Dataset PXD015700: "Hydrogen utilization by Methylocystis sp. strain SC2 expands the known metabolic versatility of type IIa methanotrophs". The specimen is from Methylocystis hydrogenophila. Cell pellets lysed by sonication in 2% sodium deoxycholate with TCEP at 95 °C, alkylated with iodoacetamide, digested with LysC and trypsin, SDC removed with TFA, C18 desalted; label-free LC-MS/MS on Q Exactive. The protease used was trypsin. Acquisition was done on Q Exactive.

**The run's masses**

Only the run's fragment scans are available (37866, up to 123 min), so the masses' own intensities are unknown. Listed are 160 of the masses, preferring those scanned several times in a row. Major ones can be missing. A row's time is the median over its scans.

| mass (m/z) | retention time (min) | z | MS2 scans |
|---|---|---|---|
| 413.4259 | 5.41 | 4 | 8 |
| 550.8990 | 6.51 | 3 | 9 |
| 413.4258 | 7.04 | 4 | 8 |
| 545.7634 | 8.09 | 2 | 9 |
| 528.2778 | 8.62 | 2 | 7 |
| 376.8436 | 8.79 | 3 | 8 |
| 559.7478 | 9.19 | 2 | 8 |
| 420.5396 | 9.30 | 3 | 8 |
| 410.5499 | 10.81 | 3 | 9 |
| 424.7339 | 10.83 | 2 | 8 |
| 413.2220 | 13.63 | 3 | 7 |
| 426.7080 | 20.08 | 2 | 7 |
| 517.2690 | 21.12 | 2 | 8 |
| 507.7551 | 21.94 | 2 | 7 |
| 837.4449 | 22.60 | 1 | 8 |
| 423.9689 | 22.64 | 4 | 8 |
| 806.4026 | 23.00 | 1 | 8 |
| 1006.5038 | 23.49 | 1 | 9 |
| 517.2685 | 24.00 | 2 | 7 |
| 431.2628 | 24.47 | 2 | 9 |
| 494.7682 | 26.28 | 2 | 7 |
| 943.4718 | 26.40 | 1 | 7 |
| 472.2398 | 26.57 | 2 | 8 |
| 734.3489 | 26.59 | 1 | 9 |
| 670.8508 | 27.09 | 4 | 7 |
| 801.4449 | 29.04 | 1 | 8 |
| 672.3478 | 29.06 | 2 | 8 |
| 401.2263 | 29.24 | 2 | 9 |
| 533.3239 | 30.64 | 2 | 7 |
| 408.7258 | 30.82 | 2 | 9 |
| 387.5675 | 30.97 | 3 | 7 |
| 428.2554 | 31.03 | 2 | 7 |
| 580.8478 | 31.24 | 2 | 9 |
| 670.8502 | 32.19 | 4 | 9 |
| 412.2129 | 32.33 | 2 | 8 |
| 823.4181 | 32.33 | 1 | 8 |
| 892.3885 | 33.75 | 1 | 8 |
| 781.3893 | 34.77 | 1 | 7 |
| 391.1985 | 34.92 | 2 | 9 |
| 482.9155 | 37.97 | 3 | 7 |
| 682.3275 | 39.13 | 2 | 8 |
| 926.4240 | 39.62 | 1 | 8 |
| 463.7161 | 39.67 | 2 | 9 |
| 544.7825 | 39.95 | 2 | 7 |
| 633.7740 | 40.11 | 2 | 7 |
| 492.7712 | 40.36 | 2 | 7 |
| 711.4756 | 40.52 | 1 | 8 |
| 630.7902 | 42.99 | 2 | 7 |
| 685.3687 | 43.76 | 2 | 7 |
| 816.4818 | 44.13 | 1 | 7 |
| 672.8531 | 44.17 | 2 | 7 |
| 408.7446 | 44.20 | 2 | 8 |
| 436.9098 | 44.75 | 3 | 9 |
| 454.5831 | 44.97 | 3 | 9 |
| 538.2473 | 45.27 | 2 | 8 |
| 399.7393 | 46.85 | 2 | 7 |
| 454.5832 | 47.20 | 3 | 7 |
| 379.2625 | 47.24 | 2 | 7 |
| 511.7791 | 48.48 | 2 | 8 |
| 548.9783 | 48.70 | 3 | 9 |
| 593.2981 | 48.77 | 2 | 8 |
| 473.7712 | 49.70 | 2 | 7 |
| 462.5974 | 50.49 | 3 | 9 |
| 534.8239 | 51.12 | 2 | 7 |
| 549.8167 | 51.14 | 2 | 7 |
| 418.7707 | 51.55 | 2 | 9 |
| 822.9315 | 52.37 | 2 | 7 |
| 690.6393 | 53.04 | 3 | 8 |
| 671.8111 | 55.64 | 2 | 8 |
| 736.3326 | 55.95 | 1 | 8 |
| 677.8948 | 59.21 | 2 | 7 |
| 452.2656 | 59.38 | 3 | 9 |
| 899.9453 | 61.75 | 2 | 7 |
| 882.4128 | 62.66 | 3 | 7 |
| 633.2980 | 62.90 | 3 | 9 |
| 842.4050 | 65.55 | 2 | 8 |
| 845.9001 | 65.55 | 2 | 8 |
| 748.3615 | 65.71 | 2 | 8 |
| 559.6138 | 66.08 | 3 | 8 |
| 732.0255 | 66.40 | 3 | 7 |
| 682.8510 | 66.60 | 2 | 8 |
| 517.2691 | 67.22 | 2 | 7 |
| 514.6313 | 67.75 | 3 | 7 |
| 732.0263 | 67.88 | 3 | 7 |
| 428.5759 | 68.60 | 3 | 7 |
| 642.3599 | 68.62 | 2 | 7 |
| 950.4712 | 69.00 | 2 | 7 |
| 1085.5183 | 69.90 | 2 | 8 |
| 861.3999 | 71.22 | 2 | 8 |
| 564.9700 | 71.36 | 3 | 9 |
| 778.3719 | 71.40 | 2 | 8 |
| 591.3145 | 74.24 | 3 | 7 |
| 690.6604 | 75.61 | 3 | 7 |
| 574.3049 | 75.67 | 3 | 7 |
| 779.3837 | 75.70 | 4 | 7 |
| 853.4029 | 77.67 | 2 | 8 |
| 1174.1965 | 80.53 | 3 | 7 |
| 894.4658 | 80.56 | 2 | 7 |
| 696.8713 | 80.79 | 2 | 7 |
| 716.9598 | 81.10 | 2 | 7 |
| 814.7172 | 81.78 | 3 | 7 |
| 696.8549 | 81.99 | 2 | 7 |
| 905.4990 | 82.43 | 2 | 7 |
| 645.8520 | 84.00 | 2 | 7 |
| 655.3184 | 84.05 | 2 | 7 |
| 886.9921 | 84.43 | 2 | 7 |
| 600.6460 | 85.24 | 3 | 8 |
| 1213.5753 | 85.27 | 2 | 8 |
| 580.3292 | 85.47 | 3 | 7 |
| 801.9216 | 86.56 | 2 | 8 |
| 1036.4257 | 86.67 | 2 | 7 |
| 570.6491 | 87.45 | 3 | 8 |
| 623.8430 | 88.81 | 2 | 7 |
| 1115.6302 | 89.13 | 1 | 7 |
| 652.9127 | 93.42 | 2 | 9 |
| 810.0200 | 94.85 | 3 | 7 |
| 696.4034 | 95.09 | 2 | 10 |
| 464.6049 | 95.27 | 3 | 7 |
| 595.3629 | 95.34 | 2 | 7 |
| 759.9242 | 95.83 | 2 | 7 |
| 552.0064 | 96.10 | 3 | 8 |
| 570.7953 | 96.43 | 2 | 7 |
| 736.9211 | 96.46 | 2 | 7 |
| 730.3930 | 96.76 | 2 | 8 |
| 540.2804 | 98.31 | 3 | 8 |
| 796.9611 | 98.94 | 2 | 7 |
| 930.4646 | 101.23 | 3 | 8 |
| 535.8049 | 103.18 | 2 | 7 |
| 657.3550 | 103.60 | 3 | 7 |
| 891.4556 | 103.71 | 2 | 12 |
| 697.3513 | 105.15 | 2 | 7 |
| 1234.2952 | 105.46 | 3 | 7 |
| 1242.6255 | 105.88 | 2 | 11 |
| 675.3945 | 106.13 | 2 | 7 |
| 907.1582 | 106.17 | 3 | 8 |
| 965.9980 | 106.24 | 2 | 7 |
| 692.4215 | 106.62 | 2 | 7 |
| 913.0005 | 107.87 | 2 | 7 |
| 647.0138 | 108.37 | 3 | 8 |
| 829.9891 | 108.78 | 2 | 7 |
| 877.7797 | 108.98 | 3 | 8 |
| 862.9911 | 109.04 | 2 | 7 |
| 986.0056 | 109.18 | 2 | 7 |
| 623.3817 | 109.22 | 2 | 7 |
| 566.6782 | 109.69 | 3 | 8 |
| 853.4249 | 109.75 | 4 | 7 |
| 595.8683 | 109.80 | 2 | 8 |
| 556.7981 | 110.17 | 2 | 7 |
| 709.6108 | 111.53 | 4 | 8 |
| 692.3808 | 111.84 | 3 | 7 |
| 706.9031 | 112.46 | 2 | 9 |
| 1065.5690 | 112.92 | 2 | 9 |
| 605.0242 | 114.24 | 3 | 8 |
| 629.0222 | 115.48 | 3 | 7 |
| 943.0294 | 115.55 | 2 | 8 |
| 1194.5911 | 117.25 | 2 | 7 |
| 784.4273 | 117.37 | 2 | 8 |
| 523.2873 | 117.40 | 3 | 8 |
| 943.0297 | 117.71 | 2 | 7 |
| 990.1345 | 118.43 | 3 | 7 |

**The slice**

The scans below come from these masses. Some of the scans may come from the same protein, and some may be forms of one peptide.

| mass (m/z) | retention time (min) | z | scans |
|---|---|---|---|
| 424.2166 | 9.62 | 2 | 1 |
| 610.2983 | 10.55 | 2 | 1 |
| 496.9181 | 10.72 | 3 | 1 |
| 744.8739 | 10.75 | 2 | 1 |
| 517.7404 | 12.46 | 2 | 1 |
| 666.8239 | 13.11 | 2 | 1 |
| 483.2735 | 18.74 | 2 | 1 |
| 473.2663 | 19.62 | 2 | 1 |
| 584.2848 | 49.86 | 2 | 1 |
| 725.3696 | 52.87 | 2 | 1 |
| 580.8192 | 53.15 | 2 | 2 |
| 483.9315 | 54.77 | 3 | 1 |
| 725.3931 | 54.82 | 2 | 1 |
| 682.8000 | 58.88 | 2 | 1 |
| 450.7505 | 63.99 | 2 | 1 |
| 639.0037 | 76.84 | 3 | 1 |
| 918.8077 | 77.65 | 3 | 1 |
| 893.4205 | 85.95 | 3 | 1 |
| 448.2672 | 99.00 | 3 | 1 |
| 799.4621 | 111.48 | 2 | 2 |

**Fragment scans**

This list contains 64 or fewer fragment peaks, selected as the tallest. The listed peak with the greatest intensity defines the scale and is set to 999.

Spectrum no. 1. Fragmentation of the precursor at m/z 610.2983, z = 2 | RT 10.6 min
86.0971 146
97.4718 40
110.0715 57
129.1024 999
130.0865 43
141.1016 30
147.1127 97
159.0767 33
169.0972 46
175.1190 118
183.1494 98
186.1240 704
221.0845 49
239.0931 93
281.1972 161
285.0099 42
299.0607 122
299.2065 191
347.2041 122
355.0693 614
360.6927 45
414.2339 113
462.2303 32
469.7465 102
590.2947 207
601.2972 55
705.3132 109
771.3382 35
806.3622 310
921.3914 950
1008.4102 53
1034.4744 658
Explained peaks: immonium L/I = 86.10, b2-NH3 = 169.10, y1 = 175.12, b2 = 186.12, b3-H2O = 281.20, b3 = 299.21, y3 = 347.20, b4 = 414.23, y4 = 462.23, y5 = 590.29, parent-H2O(2+) = 601.30, y6 = 705.31, y7 = 806.36, y8 = 921.39, y9 = 1034.47
Ranked matches:
1. GKIDTDQDTAR - 99%

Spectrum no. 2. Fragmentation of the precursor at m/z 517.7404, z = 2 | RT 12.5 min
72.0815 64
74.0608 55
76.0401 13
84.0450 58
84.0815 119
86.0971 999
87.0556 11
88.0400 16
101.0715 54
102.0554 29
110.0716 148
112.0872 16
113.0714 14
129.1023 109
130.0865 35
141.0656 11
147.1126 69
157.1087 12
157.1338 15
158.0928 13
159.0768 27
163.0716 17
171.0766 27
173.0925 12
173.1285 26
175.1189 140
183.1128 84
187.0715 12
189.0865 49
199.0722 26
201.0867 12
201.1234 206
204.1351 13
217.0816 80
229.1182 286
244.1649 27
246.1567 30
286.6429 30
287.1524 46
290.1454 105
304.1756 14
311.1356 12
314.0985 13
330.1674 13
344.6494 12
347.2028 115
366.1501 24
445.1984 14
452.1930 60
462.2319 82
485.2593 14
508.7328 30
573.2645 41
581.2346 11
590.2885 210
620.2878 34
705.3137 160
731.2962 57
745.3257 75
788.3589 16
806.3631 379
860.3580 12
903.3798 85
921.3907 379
Relative to scan 1, this peptide measures about 185.12 Da lighter. The peaks in common include scan 1's y1, y3, y4, y5, y6, y7 and y8. Moved by the same mass: scan 1's b4 to 229.12 (b2 here).
Explained peaks: immonium T = 74.06, immonium Q-NH3 = 84.05, immonium L/I = 86.10, immonium D = 88.04, immonium Q = 101.07, immonium R-NH3 = 112.09, y1-H2O = 157.11, y1-NH3 = 158.09, internal TA = 173.09, y1 = 175.12, internal DT-CO = 189.09, internal DT-H2O = 199.07, a2 = 201.12, internal DT = 217.08, b2 = 229.12, y2 = 246.16, y5-H2O(2+) = 286.64, b3 = 330.17, y6-NH3(2+) = 344.65, y3 = 347.20, b4 = 445.20, y8-H2O(2+) = 452.19, y4 = 462.23, parent-H2O(2+) = 508.73, y5-NH3 = 573.26, y5 = 590.29, y6 = 705.31, y7-H2O = 788.36, y7 = 806.36, b8 = 860.36, y8-H2O = 903.38, y8 = 921.39
Ranked matches:
1. IDTDQDTAR - 99%

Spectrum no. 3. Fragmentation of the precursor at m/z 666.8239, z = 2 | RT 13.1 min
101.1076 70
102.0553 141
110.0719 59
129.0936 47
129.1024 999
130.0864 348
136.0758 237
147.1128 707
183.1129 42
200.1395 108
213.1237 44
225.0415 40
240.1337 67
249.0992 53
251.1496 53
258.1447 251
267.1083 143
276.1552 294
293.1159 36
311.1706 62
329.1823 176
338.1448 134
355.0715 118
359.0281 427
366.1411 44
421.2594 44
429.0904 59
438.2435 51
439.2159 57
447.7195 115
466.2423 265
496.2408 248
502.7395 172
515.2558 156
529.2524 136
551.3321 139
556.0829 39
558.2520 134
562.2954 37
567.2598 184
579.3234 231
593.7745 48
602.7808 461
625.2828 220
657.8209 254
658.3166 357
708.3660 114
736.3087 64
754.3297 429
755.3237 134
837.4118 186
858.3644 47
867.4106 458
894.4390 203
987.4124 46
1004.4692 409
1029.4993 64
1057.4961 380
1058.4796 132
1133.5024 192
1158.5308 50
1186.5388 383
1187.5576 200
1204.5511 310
Explained peaks: a1 = 101.11, immonium E = 102.06, immonium H = 110.07, y1-H2O = 129.10, y1-NH3 = 130.09, immonium Y = 136.08, y1 = 147.11, b2-NH3 = 183.11, b2 = 200.14, internal EH-H2O = 249.10, internal HI = 251.15, y2-H2O = 258.14, internal EH = 267.11, y2 = 276.16, internal YE = 293.12, b3-H2O = 311.17, b3 = 329.18, internal AEH = 338.14, a4 = 438.24, y3 = 439.22, b8(2+) = 447.72, b4 = 466.24, y4 = 496.24, y8(2+) = 502.74, b9(2+) = 529.25, a5 = 551.33, y9-H2O(2+) = 558.25, b5-NH3 = 562.30, y9(2+) = 567.26, b5 = 579.32, b10(2+) = 593.77, y10(2+) = 602.78, y5 = 625.28, parent-H2O(2+) = 657.82, parent-NH3(2+) = 658.32, b6 = 708.37, y6-H2O = 736.31, y6 = 754.33, b7 = 837.41, y7 = 867.41, b8 = 894.44, y8 = 1004.47, a9 = 1029.50, b9 = 1057.50, y9 = 1133.50, b10 = 1186.54, y10 = 1204.55
Ranked matches:
1. KAEHIEEGYEK - 99%

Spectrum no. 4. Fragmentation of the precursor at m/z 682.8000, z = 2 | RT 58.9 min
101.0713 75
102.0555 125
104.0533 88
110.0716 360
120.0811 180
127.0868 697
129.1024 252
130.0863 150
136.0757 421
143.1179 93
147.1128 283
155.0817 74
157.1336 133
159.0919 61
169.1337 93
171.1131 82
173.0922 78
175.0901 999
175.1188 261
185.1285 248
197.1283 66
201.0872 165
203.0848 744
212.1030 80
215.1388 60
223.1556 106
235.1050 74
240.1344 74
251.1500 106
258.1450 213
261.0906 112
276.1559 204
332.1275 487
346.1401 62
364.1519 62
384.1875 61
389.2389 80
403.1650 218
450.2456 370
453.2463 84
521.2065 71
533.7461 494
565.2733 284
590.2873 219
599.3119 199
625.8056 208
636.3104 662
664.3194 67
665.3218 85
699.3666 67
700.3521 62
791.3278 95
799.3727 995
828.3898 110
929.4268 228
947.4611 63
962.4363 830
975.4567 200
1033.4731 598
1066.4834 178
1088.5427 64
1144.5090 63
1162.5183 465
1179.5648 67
Explained peaks: immonium Q = 101.07, immonium E = 102.06, immonium M = 104.05, immonium F = 120.08, immonium Y = 136.08, internal EA-CO = 173.09, a2 = 175.09, y1 = 175.12, internal EA = 201.09, b2 = 203.08, internal ME = 261.09, b3 = 332.13, internal EAY-H2O = 346.14, internal EAY = 364.15, b4 = 403.17, y3 = 450.25, y4 = 565.27, y5 = 636.31, y6 = 799.37, y7 = 962.44, y8 = 1033.47, y9-H2O = 1144.51, y9 = 1162.52
Ranked matches:
1. AMEAYYADFQR - 99%
Likely also present: IALHDDYFIEK, 2+, precursor 682.35. Ions: y1 = 147.11, b2 = 185.13, y2 = 276.16, y3 = 389.24, b6 = 665.32, y5 = 699.37, b7 = 828.39, y7 = 929.43, b8 = 975.46, y8 = 1066.48, b9 = 1088.54, y9 = 1179.56

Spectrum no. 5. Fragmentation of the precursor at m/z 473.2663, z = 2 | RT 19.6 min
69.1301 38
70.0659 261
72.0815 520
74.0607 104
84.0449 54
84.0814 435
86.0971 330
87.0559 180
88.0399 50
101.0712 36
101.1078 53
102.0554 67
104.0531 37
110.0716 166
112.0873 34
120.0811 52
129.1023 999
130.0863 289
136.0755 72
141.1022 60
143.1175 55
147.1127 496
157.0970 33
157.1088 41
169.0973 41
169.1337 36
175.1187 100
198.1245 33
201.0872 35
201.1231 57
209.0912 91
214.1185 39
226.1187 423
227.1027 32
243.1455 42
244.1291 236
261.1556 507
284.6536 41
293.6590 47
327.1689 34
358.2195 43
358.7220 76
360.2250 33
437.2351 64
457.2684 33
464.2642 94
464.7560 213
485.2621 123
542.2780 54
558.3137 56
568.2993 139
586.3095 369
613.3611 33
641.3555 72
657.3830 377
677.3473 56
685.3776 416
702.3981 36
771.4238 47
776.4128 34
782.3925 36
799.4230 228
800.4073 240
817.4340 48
Explained peaks: immonium V = 72.08, immonium T = 74.06, immonium K-NH3 = 84.08, immonium N = 87.06, immonium K = 101.11, immonium R-NH3 = 112.09, y1-H2O = 129.10, y1-NH3 = 130.09, y1 = 147.11, internal TV = 201.12, internal VN = 214.12, y2-H2O = 243.15, y2-NH3 = 244.13, y2 = 261.16, b5-H2O(2+) = 284.65, b5(2+) = 293.66, y3 = 360.23, a4 = 457.27, parent-H2O(2+) = 464.26, parent-NH3(2+) = 464.76, b4 = 485.26, a5 = 558.31, b5-H2O = 568.30, b5 = 586.31, a6 = 657.38, b6 = 685.38, a7 = 771.42, b7-NH3 = 782.39, b7 = 799.42
Ranked matches:
1. RAWATVNK - 98%

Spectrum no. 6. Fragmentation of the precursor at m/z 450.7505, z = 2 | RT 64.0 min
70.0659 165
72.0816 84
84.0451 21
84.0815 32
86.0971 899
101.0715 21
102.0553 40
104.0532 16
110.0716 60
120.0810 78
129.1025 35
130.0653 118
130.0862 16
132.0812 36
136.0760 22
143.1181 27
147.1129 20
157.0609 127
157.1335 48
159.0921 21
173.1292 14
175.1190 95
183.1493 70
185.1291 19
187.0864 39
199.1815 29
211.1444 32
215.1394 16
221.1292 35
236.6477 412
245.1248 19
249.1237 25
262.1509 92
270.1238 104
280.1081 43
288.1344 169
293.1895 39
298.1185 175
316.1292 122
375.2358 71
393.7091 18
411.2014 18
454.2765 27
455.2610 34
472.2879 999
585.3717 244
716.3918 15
Explained peaks: immonium P = 70.07, immonium E-H2O = 84.05, immonium L/I = 86.10, a1 = 102.06, immonium W = 159.09, y1 = 175.12, internal LP-CO = 183.15, internal LP = 211.14, y4(2+) = 236.65, y2-NH3 = 245.12, y2 = 262.15, a2 = 288.13, y5(2+) = 293.19, b2-H2O = 298.12, b2 = 316.13, y3 = 375.24, b3-H2O = 411.20, y4-H2O = 454.28, y4-NH3 = 455.26, y4 = 472.29, y5 = 585.37
Ranked matches:
1. EWLPLSR - 99%

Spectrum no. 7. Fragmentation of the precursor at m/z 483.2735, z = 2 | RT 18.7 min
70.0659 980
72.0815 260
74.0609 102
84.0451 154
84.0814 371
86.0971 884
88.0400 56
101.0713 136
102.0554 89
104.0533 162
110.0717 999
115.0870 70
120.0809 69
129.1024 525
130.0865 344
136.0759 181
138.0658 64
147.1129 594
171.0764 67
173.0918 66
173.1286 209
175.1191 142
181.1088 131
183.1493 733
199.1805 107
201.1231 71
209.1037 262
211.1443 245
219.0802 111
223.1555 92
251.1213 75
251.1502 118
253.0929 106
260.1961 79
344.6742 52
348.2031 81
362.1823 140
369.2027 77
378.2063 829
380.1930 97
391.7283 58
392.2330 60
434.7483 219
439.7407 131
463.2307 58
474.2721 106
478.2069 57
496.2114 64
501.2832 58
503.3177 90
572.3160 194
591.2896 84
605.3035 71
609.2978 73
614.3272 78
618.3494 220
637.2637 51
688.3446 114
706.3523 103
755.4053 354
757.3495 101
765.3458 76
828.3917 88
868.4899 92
Explained peaks: immonium P = 70.07, immonium T = 74.06, immonium K-NH3 = 84.08, immonium L/I = 86.10, immonium D = 88.04, immonium H = 110.07, y1-H2O = 129.10, y1-NH3 = 130.09, y1 = 147.11, internal AT = 173.09, a2 = 183.15, b2 = 211.14, internal LH-CO = 223.16, internal LH = 251.15, internal HD = 253.09, y2 = 260.20, b7-H2O(2+) = 344.67, b3 = 348.20, y7-H2O(2+) = 369.20, y7(2+) = 378.21, y8(2+) = 434.75, b4 = 463.23, parent-H2O(2+) = 474.27, y5 = 503.32, b6 = 605.30, y6 = 618.35, b7-H2O = 688.34, b7 = 706.35, y7 = 755.41, y8 = 868.49
Ranked matches:
1. PLHDAATIK - 99%

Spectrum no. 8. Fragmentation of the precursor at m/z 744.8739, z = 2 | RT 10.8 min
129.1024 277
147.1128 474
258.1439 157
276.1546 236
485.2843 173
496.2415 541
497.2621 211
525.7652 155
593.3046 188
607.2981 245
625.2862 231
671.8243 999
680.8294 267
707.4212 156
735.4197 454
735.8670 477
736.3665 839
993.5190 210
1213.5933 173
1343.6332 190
Against scan 3, this peptide measures about 156.10 Da heavier. Shared peaks include that scan's y1, y2, y4 and y5. Shifted by that mass, divided by the ion's charge: that scan's b3 to 485.28 (b4 here), b5 to 735.42 (b6 here), b7 to 993.52 (b8 here), b8(2+) to 525.77 (b9(2+) here), b9 to 1213.59 (b10 here).
Explained peaks: y1-H2O = 129.10, y1 = 147.11, y2-H2O = 258.14, y2 = 276.15, b4 = 485.28, y4 = 496.24, b8(2+) = 497.26, b9(2+) = 525.77, b10(2+) = 607.30, y5 = 625.29, b11(2+) = 671.82, b6 = 735.42, parent-H2O(2+) = 735.87, parent-NH3(2+) = 736.37, b8 = 993.52, b10 = 1213.59
Ranked matches:
1. RKAEHIEEGYEK - 99%

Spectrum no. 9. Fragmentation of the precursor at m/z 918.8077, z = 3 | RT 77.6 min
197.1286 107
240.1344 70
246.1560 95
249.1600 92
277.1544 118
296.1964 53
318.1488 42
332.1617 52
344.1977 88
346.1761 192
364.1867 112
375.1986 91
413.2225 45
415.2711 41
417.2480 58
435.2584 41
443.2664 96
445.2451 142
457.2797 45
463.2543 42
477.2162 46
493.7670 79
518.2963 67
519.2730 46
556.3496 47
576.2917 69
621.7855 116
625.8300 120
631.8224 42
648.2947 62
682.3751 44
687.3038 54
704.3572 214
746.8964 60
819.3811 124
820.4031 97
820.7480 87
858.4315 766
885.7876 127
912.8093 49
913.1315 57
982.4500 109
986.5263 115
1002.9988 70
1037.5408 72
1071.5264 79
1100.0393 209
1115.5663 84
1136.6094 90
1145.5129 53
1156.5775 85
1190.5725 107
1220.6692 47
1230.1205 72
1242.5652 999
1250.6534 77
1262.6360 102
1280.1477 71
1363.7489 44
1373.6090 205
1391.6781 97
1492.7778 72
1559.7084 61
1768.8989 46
Explained peaks: b2 = 197.13, y2 = 246.16, b3 = 296.20, internal PVF = 344.20, y3 = 375.20, a4 = 415.27, internal VFIG = 417.25, b4 = 443.27, internal PVFI = 457.28, y9(2+) = 493.77, b10(2+) = 519.27, b5 = 556.35, b12(2+) = 625.83, y11(2+) = 631.82, y6 = 648.29, b13(2+) = 682.38, b14(2+) = 746.90, y8 = 858.43, y24(3+) = 885.79, parent-H2O(3+) = 912.81, parent-NH3(3+) = 913.13, y9 = 986.53, y18(2+) = 1003.00, b10 = 1037.54, y19(2+) = 1071.53, y20(2+) = 1100.04, y10 = 1115.57, b11 = 1136.61, y21(2+) = 1156.58, y22(2+) = 1230.12, b12 = 1250.65, y11 = 1262.64, b13 = 1363.75, y12 = 1391.68, b14 = 1492.78, b16 = 1768.90
Ranked matches:
1. VPVFIGHSEAVNIEFEKPISADEAR - 99%

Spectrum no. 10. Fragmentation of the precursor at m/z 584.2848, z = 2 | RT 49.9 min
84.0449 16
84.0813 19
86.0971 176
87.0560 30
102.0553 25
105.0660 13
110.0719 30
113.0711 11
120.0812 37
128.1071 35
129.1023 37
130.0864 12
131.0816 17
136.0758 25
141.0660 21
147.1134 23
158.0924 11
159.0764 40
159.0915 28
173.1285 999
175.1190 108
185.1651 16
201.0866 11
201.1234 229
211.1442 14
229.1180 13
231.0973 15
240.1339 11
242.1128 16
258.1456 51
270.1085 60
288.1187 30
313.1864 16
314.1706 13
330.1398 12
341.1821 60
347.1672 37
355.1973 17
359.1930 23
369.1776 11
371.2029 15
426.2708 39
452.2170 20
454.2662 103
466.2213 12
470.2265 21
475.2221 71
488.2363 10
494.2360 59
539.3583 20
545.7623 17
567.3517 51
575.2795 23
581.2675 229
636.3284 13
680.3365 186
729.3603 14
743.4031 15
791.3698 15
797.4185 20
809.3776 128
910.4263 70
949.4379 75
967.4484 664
Explained peaks: immonium E-H2O = 84.04, immonium L/I = 86.10, immonium E = 102.06, immonium F = 120.08, internal GT-CO = 131.08, internal GT-H2O = 141.07, y1-NH3 = 158.09, internal GT = 159.08, a2 = 173.13, y1 = 175.12, b2 = 201.12, internal EV = 229.12, internal TE = 231.10, b3-H2O = 240.13, b3 = 258.15, internal GTE-H2O = 270.11, internal GTE = 288.12, y3-NH3 = 330.14, b4-H2O = 341.18, y3 = 347.17, b4 = 359.19, b5-H2O = 470.23, y9-H2O(2+) = 475.22, b5 = 488.24, y4 = 494.24, parent-H2O(2+) = 575.28, y5 = 581.27, y6 = 680.34, y7-H2O = 791.37, y7 = 809.38, y8 = 910.43, y9-H2O = 949.44, y9 = 967.45
Ranked matches:
1. SIGTEVSFGDR - 99%

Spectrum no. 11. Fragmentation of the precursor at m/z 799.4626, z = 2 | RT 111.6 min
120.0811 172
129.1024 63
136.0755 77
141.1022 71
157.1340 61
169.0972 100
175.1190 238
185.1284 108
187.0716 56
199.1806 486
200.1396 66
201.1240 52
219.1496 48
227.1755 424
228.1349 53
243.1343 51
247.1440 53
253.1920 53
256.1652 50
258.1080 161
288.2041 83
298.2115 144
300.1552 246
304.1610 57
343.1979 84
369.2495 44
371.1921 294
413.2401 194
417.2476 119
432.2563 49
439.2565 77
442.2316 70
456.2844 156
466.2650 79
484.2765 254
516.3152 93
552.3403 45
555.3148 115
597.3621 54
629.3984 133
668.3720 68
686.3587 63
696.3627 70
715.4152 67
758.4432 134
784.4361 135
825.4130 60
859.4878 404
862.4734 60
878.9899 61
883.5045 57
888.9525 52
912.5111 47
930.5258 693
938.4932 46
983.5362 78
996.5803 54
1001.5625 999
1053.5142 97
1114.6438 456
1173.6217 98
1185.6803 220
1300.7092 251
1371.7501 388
Explained peaks: internal LA-CO = 157.13, y1 = 175.12, internal LA = 185.13, internal AD = 187.07, a2 = 199.18, b2 = 227.18, internal EL = 243.13, internal ALA = 256.17, internal ADA = 258.11, b3 = 298.21, internal LAD = 300.16, y2 = 304.16, internal LADA = 371.19, b4 = 413.24, y3 = 417.25, a5 = 456.28, b5-H2O = 466.27, b5 = 484.28, y4 = 516.32, b6 = 597.36, y5 = 629.40, y6 = 758.44, y7 = 859.49, y8-H2O = 912.51, y8 = 930.53, y9 = 1001.56, y10 = 1114.64, y11 = 1185.68, y12 = 1300.71, y13 = 1371.75
Ranked matches:
1. LLADALAATELVLER - 99%

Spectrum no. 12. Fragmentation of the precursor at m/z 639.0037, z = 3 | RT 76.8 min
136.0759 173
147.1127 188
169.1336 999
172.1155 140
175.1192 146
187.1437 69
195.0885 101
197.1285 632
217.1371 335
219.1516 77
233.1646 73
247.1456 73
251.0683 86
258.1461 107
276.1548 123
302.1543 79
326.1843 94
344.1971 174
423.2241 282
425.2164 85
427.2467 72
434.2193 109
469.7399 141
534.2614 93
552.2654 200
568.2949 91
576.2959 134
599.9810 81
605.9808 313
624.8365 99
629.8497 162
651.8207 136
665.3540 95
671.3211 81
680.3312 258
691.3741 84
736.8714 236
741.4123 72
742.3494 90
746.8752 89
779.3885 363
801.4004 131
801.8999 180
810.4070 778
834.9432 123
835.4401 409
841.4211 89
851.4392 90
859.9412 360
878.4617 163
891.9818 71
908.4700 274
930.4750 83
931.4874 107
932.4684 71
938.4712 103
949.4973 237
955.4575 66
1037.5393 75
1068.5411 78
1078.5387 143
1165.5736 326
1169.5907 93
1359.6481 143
Compared with scan 9, the neutral mass is about 839.41 Da lighter. Recurring here: scan 9's b2 and b10. Moved by the same mass, divided by the ion's charge: scan 9's y9 to 147.11 (y1 here), y10 to 276.15 (y2 here), y11 to 423.22 (y3 here), y12 to 552.27 (y4 here), y19(2+) to 651.82 (y11(2+) here).
Explained peaks: y1 = 147.11, a2 = 169.13, internal GH = 195.09, b2 = 197.13, internal VF = 247.15, y2-H2O = 258.15, y2 = 276.15, internal PVF = 344.20, y3 = 423.22, y4-H2O = 534.26, y4 = 552.27, y16(3+) = 605.98, y11(2+) = 651.82, y5 = 665.35, y12-H2O(2+) = 671.32, y12(2+) = 680.33, y13(2+) = 736.87, y6 = 779.39, y14-H2O(2+) = 801.40, y14-NH3(2+) = 801.90, y14(2+) = 810.41, y15(2+) = 859.94, y7 = 878.46, y16(2+) = 908.47, y8-H2O = 931.49, y8-NH3 = 932.47, y8 = 949.50, b10 = 1037.54, y9 = 1078.54, y10 = 1165.57, y12 = 1359.65
Ranked matches:
1. VPVFIGHSEAVNIEFEK - 99%

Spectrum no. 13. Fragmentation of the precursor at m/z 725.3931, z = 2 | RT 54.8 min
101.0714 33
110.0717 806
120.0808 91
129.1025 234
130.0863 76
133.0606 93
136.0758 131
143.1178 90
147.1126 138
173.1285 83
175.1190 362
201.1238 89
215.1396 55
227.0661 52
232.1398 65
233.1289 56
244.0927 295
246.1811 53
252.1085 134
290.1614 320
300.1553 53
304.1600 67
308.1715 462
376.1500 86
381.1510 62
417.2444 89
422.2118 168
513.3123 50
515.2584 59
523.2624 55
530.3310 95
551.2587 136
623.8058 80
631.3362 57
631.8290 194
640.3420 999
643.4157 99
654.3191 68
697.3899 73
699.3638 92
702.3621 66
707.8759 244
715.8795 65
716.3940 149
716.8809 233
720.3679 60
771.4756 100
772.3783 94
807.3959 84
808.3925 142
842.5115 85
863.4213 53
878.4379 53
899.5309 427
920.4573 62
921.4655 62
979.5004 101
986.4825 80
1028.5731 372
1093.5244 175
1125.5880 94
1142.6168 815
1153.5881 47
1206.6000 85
Explained peaks: immonium Q = 101.07, immonium H = 110.07, a2 = 143.12, y1 = 175.12, internal NE = 244.09, internal HN = 252.11, b3-H2O = 290.16, y2 = 304.16, b3 = 308.17, internal HNE = 381.15, y3 = 417.24, b4 = 422.21, a5 = 523.26, y4 = 530.33, b5 = 551.26, y11-H2O(2+) = 631.34, y11-NH3(2+) = 631.83, y11(2+) = 640.34, y5 = 643.42, parent-H2O(2+) = 716.39, parent-NH3(2+) = 716.88, y6 = 771.48, y7 = 842.51, y8 = 899.53, b9 = 920.46, b9 13C = 921.47, y9 = 1028.57, y10-NH3 = 1125.59, y10 = 1142.62
Ranked matches:
1. GLHNEGAQLLLER - 99%

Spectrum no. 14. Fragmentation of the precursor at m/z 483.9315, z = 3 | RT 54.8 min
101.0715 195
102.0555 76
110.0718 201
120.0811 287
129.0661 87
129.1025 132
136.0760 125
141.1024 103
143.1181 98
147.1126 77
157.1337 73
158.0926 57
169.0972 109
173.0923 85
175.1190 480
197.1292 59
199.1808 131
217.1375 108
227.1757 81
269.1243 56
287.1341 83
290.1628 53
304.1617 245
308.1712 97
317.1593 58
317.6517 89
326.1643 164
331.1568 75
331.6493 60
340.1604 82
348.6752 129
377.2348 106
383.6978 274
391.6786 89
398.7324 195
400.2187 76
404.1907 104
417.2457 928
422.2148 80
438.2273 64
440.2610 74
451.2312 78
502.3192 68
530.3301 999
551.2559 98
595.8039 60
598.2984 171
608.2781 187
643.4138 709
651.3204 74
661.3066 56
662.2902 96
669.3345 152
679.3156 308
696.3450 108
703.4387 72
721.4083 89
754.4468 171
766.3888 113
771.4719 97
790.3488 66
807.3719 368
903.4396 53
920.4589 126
The same neutral mass as scan 13, in a different charge state and at about the same time. The peaks in common include scan 13's b5, b9, y1, y2, y3, y4, y5 and y6.
Explained peaks: immonium Q = 101.07, immonium E = 102.06, immonium H = 110.07, internal GA = 129.07, a2 = 143.12, y1-NH3 = 158.09, y1 = 175.12, internal LL-CO = 199.18, internal LL = 227.18, y2-NH3 = 287.13, b3-H2O = 290.16, y2 = 304.16, b3 = 308.17, b7-H2O(2+) = 331.16, b7-NH3(2+) = 331.65, b7(2+) = 340.16, y6-H2O(2+) = 377.23, y3-NH3 = 400.22, b8(2+) = 404.19, y3 = 417.25, b4 = 422.21, y4 = 530.33, b5 = 551.26, b6 = 608.28, y5 = 643.41, a7 = 651.32, b7-H2O = 661.31, b7-NH3 = 662.29, b7 = 679.32, y6-NH3 = 754.45, y6 = 771.47, b8-NH3 = 790.35, b8 = 807.37, b9-NH3 = 903.44, b9 = 920.46
Ranked matches:
1. GLHNEGAQLLLER - 99%

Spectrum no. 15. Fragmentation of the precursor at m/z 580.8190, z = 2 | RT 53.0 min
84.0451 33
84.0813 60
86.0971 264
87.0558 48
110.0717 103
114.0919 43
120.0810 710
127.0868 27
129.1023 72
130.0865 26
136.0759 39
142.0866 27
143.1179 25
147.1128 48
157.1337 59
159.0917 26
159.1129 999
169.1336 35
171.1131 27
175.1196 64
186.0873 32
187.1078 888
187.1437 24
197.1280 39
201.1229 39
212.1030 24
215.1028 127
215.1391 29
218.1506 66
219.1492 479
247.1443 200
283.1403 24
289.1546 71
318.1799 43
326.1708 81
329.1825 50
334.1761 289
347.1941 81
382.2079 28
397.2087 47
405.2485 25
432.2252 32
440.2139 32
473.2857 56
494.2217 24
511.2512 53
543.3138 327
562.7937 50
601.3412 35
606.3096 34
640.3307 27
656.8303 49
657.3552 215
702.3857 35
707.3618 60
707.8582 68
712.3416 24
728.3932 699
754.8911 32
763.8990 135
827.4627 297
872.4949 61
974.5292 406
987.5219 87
Explained peaks: immonium E-H2O = 84.05, immonium K-NH3 = 84.08, immonium N = 87.06, immonium F = 120.08, y1-H2O = 129.10, y1-NH3 = 130.09, internal VA-CO = 143.12, y1 = 147.11, a2 = 159.11, internal PV-CO = 169.13, internal VA = 171.11, internal AN = 186.09, b2 = 187.11, internal PV = 197.13, y2-NH3 = 201.12, internal NP = 212.10, y2 = 218.15, internal VF-CO = 219.15, internal VF = 247.14, internal ANP = 283.14, internal FVA = 318.18, internal PVE = 326.17, y6(2+) = 329.18, b3 = 334.18, y3 = 347.19, internal VANP = 382.21, internal PVEA = 397.21, internal FVAN = 432.23, internal NPVE = 440.21, y5 = 543.31, y6-NH3 = 640.33, y6 = 657.36, y7 = 728.39, y8 = 827.46, y9 = 974.53
Ranked matches:
1. SVFVANPVEAK - 99%

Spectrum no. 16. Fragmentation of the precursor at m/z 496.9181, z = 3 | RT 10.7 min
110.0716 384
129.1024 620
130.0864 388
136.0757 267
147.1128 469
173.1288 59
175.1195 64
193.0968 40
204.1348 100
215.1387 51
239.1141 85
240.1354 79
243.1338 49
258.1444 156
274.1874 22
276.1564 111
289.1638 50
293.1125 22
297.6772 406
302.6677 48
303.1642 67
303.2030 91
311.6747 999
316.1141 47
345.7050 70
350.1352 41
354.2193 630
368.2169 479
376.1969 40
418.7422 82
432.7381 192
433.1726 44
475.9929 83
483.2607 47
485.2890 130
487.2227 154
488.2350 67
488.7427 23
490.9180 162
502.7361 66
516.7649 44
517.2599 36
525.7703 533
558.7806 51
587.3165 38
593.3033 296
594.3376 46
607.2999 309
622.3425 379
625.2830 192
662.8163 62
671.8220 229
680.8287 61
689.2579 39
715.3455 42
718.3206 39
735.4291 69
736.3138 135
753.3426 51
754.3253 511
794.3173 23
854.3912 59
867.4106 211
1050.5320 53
The same neutral mass as scan 8, at another charge and at about the same time. Shared peaks include that scan's b6, b9(2+), b10(2+), b11(2+), y1, y2 and y5.
Explained peaks: immonium H = 110.07, y1-H2O = 129.10, y1-NH3 = 130.09, immonium Y = 136.08, y1 = 147.11, internal IE-CO = 215.14, internal IE = 243.13, y2-H2O = 258.14, y2 = 276.16, internal YE = 293.11, b5-H2O(2+) = 302.67, b5-NH3(2+) = 303.16, b5(2+) = 311.67, internal EEG = 316.11, internal EGY = 350.14, b6(2+) = 368.22, b7(2+) = 432.74, b8-NH3(2+) = 488.74, parent-H2O(3+) = 490.92, y8(2+) = 502.74, b9-H2O(2+) = 516.76, b9-NH3(2+) = 517.26, b9(2+) = 525.77, b10(2+) = 607.30, b5 = 622.34, y5 = 625.28, b11-H2O(2+) = 662.82, b11(2+) = 671.82, b6 = 735.43, y6-H2O = 736.31, y6 = 754.33, y7 = 867.41, b9 = 1050.53
Ranked matches:
1. RKAEHIEEGYEK - 99%

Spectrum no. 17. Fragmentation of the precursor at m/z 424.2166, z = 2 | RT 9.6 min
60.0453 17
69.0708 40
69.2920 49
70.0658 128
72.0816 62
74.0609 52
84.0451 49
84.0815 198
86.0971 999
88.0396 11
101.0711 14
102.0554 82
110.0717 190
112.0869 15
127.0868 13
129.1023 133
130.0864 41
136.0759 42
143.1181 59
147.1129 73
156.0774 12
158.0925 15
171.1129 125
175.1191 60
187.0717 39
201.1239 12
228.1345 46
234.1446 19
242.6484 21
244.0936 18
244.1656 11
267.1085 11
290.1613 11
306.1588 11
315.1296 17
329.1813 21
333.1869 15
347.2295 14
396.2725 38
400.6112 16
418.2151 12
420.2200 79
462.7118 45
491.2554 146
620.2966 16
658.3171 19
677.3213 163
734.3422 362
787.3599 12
Explained peaks: immonium S = 60.05, immonium E-H2O = 84.05, immonium L/I = 86.10, immonium E = 102.06, immonium R-NH3 = 112.09, a2 = 143.12, y1-NH3 = 158.09, b2 = 171.11, y1 = 175.12, internal GE = 187.07, b3 = 228.13, internal GGE = 244.09, internal GGEA = 315.13, y3 = 333.19, y4 = 420.22, y5 = 491.26, y6 = 620.30, y7 = 677.32, y8 = 734.34
Ranked matches:
1. IGGEASASR - 99%

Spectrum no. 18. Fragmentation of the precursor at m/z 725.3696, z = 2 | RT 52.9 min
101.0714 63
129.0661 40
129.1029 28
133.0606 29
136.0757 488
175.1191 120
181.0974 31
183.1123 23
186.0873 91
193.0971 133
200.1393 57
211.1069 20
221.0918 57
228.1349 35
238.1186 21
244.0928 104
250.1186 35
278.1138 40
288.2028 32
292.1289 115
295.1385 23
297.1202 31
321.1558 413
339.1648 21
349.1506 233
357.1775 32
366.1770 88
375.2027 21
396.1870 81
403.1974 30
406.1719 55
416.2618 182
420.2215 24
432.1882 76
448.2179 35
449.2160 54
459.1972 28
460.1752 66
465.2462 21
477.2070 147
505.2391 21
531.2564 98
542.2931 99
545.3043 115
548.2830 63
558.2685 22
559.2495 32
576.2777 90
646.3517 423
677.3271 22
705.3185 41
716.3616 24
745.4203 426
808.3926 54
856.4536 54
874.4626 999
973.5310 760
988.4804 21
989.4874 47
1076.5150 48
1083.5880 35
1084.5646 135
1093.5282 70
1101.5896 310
Explained peaks: a2 = 101.07, b2 = 129.07, immonium Y = 136.08, y1 = 175.12, b3 = 186.09, internal GY-CO = 193.10, internal QV-CO = 200.14, internal GY = 221.09, internal QV = 228.13, internal GGY = 278.11, y2 = 288.20, internal YQ = 292.13, a4 = 321.16, internal QVE-H2O = 339.16, b4 = 349.15, internal QVE = 357.18, internal GGYQ = 406.17, y4 = 416.26, internal GYQV = 448.22, a5 = 449.22, b5-H2O = 459.20, b5 = 477.21, y10-H2O(2+) = 542.29, y5 = 545.30, a6 = 548.28, b6-H2O = 558.27, b6-NH3 = 559.25, b6 = 576.28, y6 = 646.35, a7 = 677.33, b7 = 705.32, parent-H2O(2+) = 716.36, y7 = 745.42, y8-H2O = 856.45, y8 = 874.46, y9 = 973.53, y10-H2O = 1083.59, y10-NH3 = 1084.56, y10 = 1101.59
Ranked matches:
1. AGGYQVEVTEGAIR - 99%

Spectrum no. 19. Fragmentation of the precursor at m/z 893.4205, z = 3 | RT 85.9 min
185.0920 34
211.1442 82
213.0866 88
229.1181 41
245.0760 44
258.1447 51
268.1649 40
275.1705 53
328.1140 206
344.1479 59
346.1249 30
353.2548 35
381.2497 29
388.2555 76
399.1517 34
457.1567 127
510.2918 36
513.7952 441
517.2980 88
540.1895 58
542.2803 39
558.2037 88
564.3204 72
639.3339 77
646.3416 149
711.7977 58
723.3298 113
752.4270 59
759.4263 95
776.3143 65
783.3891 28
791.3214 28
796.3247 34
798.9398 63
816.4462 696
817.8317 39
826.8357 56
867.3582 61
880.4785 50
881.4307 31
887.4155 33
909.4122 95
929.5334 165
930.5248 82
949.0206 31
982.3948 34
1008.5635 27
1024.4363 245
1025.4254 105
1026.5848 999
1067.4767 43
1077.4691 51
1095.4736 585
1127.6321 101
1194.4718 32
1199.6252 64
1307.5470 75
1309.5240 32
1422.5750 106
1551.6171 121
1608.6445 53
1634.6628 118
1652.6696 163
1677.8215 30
Explained peaks: internal PD-CO = 185.09, internal PI = 211.14, internal PD = 213.09, b2 = 229.12, internal DE = 245.08, y2-NH3 = 258.14, internal PIG = 268.16, y2 = 275.17, internal PDD = 328.11, b3 = 344.15, internal DET = 346.12, internal PIGI = 381.25, y3 = 388.26, internal DAPD = 399.15, internal PDDE = 457.16, internal PIGIE = 510.29, y9(2+) = 513.80, y4 = 517.30, internal PDDET = 558.20, y10(2+) = 564.32, internal PIGIEE = 639.33, y5 = 646.34, b12(2+) = 711.80, b6 = 723.33, y6 = 759.43, b13(2+) = 776.31, y14-H2O(2+) = 783.39, y7 = 816.45, b14-H2O(2+) = 817.83, b14(2+) = 826.84, parent-H2O(3+) = 887.42, b7 = 909.41, y8 = 929.53, y9-H2O = 1008.56, b8 = 1024.44, y9 = 1026.58, a9 = 1067.48, b9-H2O = 1077.47, b9 = 1095.47, y10 = 1127.63, b11 = 1307.55, b12 = 1422.58, b13 = 1551.62, b14-H2O = 1634.66, b14 = 1652.67
Ranked matches:
1. LDDLEHWDAPDDETPIGIEELQK - 99%

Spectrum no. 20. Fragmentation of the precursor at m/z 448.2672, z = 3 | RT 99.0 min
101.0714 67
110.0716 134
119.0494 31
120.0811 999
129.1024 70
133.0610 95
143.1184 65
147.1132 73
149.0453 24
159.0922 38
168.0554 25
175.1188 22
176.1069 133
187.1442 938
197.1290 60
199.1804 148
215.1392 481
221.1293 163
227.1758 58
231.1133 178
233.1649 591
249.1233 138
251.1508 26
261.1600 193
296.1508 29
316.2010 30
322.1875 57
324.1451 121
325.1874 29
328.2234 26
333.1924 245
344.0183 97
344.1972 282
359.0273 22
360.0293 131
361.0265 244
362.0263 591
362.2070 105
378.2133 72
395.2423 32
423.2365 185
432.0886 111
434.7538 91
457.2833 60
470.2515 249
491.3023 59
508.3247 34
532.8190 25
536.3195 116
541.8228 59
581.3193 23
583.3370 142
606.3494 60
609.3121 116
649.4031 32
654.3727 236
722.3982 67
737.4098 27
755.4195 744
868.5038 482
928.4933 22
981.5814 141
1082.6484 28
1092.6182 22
Explained peaks: immonium H = 110.07, immonium F = 120.08, y1-H2O = 129.10, y1 = 147.11, immonium W = 159.09, internal TL-CO = 187.14, internal TL-H2O = 197.13, internal LI-CO = 199.18, internal TL = 215.14, internal FT-CO = 221.13, internal LI = 227.18, internal FT-H2O = 231.11, a2 = 233.16, internal FT = 249.12, internal LH = 251.15, b2 = 261.16, internal HW-CO = 296.15, internal ALH = 322.19, internal HW = 324.15, internal TLI = 328.22, y2 = 333.19, b3-H2O = 344.20, b3 = 362.21, y6(2+) = 378.21, internal TALH = 423.24, y7(2+) = 434.75, b4-H2O = 457.28, y3 = 470.25, y8(2+) = 491.30, y9-H2O(2+) = 532.82, y9(2+) = 541.82, y4 = 583.34, y10-H2O(2+) = 606.35, y5 = 654.37, y6-H2O = 737.41, y6 = 755.42, y7 = 868.50, y8 = 981.58, y9 = 1082.65
Ranked matches:
1. IFTLITALHWK - 90%
2. LFTLITALHWK - 5%

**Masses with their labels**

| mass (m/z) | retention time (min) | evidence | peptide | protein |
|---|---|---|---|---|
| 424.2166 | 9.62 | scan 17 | IGGEASASR | Plasmid stabilization protein (A0ABX6EKD0) |
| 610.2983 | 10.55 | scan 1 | GKIDTDQDTAR | UPF0262 protein EHO51_08900 (A0A3G8M538) |
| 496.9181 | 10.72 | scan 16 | RKAEHIEEGYEK | Plasmid stabilization protein (A0ABX6EKD0) |
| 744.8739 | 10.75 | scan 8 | RKAEHIEEGYEK | Plasmid stabilization protein (A0ABX6EKD0) |
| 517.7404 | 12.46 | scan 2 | IDTDQDTAR | UPF0262 protein EHO51_08900 (A0A3G8M538) |
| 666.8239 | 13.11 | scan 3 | KAEHIEEGYEK | Plasmid stabilization protein (A0ABX6EKD0) |
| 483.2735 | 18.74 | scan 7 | PLHDAATIK | asd |
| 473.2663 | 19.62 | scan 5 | RAWATVNK | Plasmid stabilization protein (A0ABX6EKD0) |
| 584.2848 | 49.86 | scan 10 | SIGTEVSFGDR | asd |
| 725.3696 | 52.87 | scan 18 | AGGYQVEVTEGAIR | Uncharacterized protein (A0A3G8M8J4) |
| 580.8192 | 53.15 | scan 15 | SVFVANPVEAK | asd |
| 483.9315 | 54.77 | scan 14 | GLHNEGAQLLLER | UPF0262 protein EHO51_08900 (A0A3G8M538) |
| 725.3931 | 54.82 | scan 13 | GLHNEGAQLLLER | UPF0262 protein EHO51_08900 (A0A3G8M538) |
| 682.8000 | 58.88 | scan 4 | AMEAYYADFQR | CdiI immunity protein domain-containing protein (A0ABX6EI66) |
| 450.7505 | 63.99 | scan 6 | EWLPLSR | CdiI immunity protein domain-containing protein (A0ABX6EI66) |
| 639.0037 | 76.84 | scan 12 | VPVFIGHSEAVNIEFEK | asd |
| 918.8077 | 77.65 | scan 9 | VPVFIGHSEAVNIEFEKPISADEAR | asd |
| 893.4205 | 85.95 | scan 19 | LDDLEHWDAPDDETPIGIEELQK | Uncharacterized protein (A0A3G8M8J4) |
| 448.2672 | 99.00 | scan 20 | IFTLITALHWK | UPF0262 protein EHO51_08900 (A0A3G8M538) |
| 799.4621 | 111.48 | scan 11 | LLADALAATELVLER | histidine kinase (A0A3G8M4M7) |

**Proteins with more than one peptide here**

- Scans 1, 2, 13, 14 and 20: 4 peptides of UPF0262 protein EHO51_08900 (EHO51_08900, A0A3G8M538, Methylocystis rosea). These scans cover residues 121-133, 136-146 and 148-158 of its 159 residues.
- Scans 3, 5, 8, 16 and 17: 4 peptides of Plasmid stabilization protein (F7D13_10970, A0ABX6EKD0, Methylocystis rosea). These scans cover residues 15-26, 37-44 and 71-79 of its 103 residues.
- Scans 4 and 6: 2 peptides of CdiI immunity protein domain-containing protein (F7D13_05640, A0ABX6EI66, Methylocystis rosea). These scans cover residues 13-19 and 89-99 of its 135 residues.
- Scans 7, 9, 10, 12 and 15: 5 peptides of Aspartate-semialdehyde dehydrogenase (asd, A0ABX6EF41, Methylocystis rosea). These scans cover residues 40-50, 141-149, 176-186 and 236-260 of its 344 residues.
- Scans 18 and 19: 2 peptides of Uncharacterized protein (EHO51_15975, A0A3G8M8J4, Methylocystis rosea). These scans cover residues 5-18 and 47-69 of its 88 residues.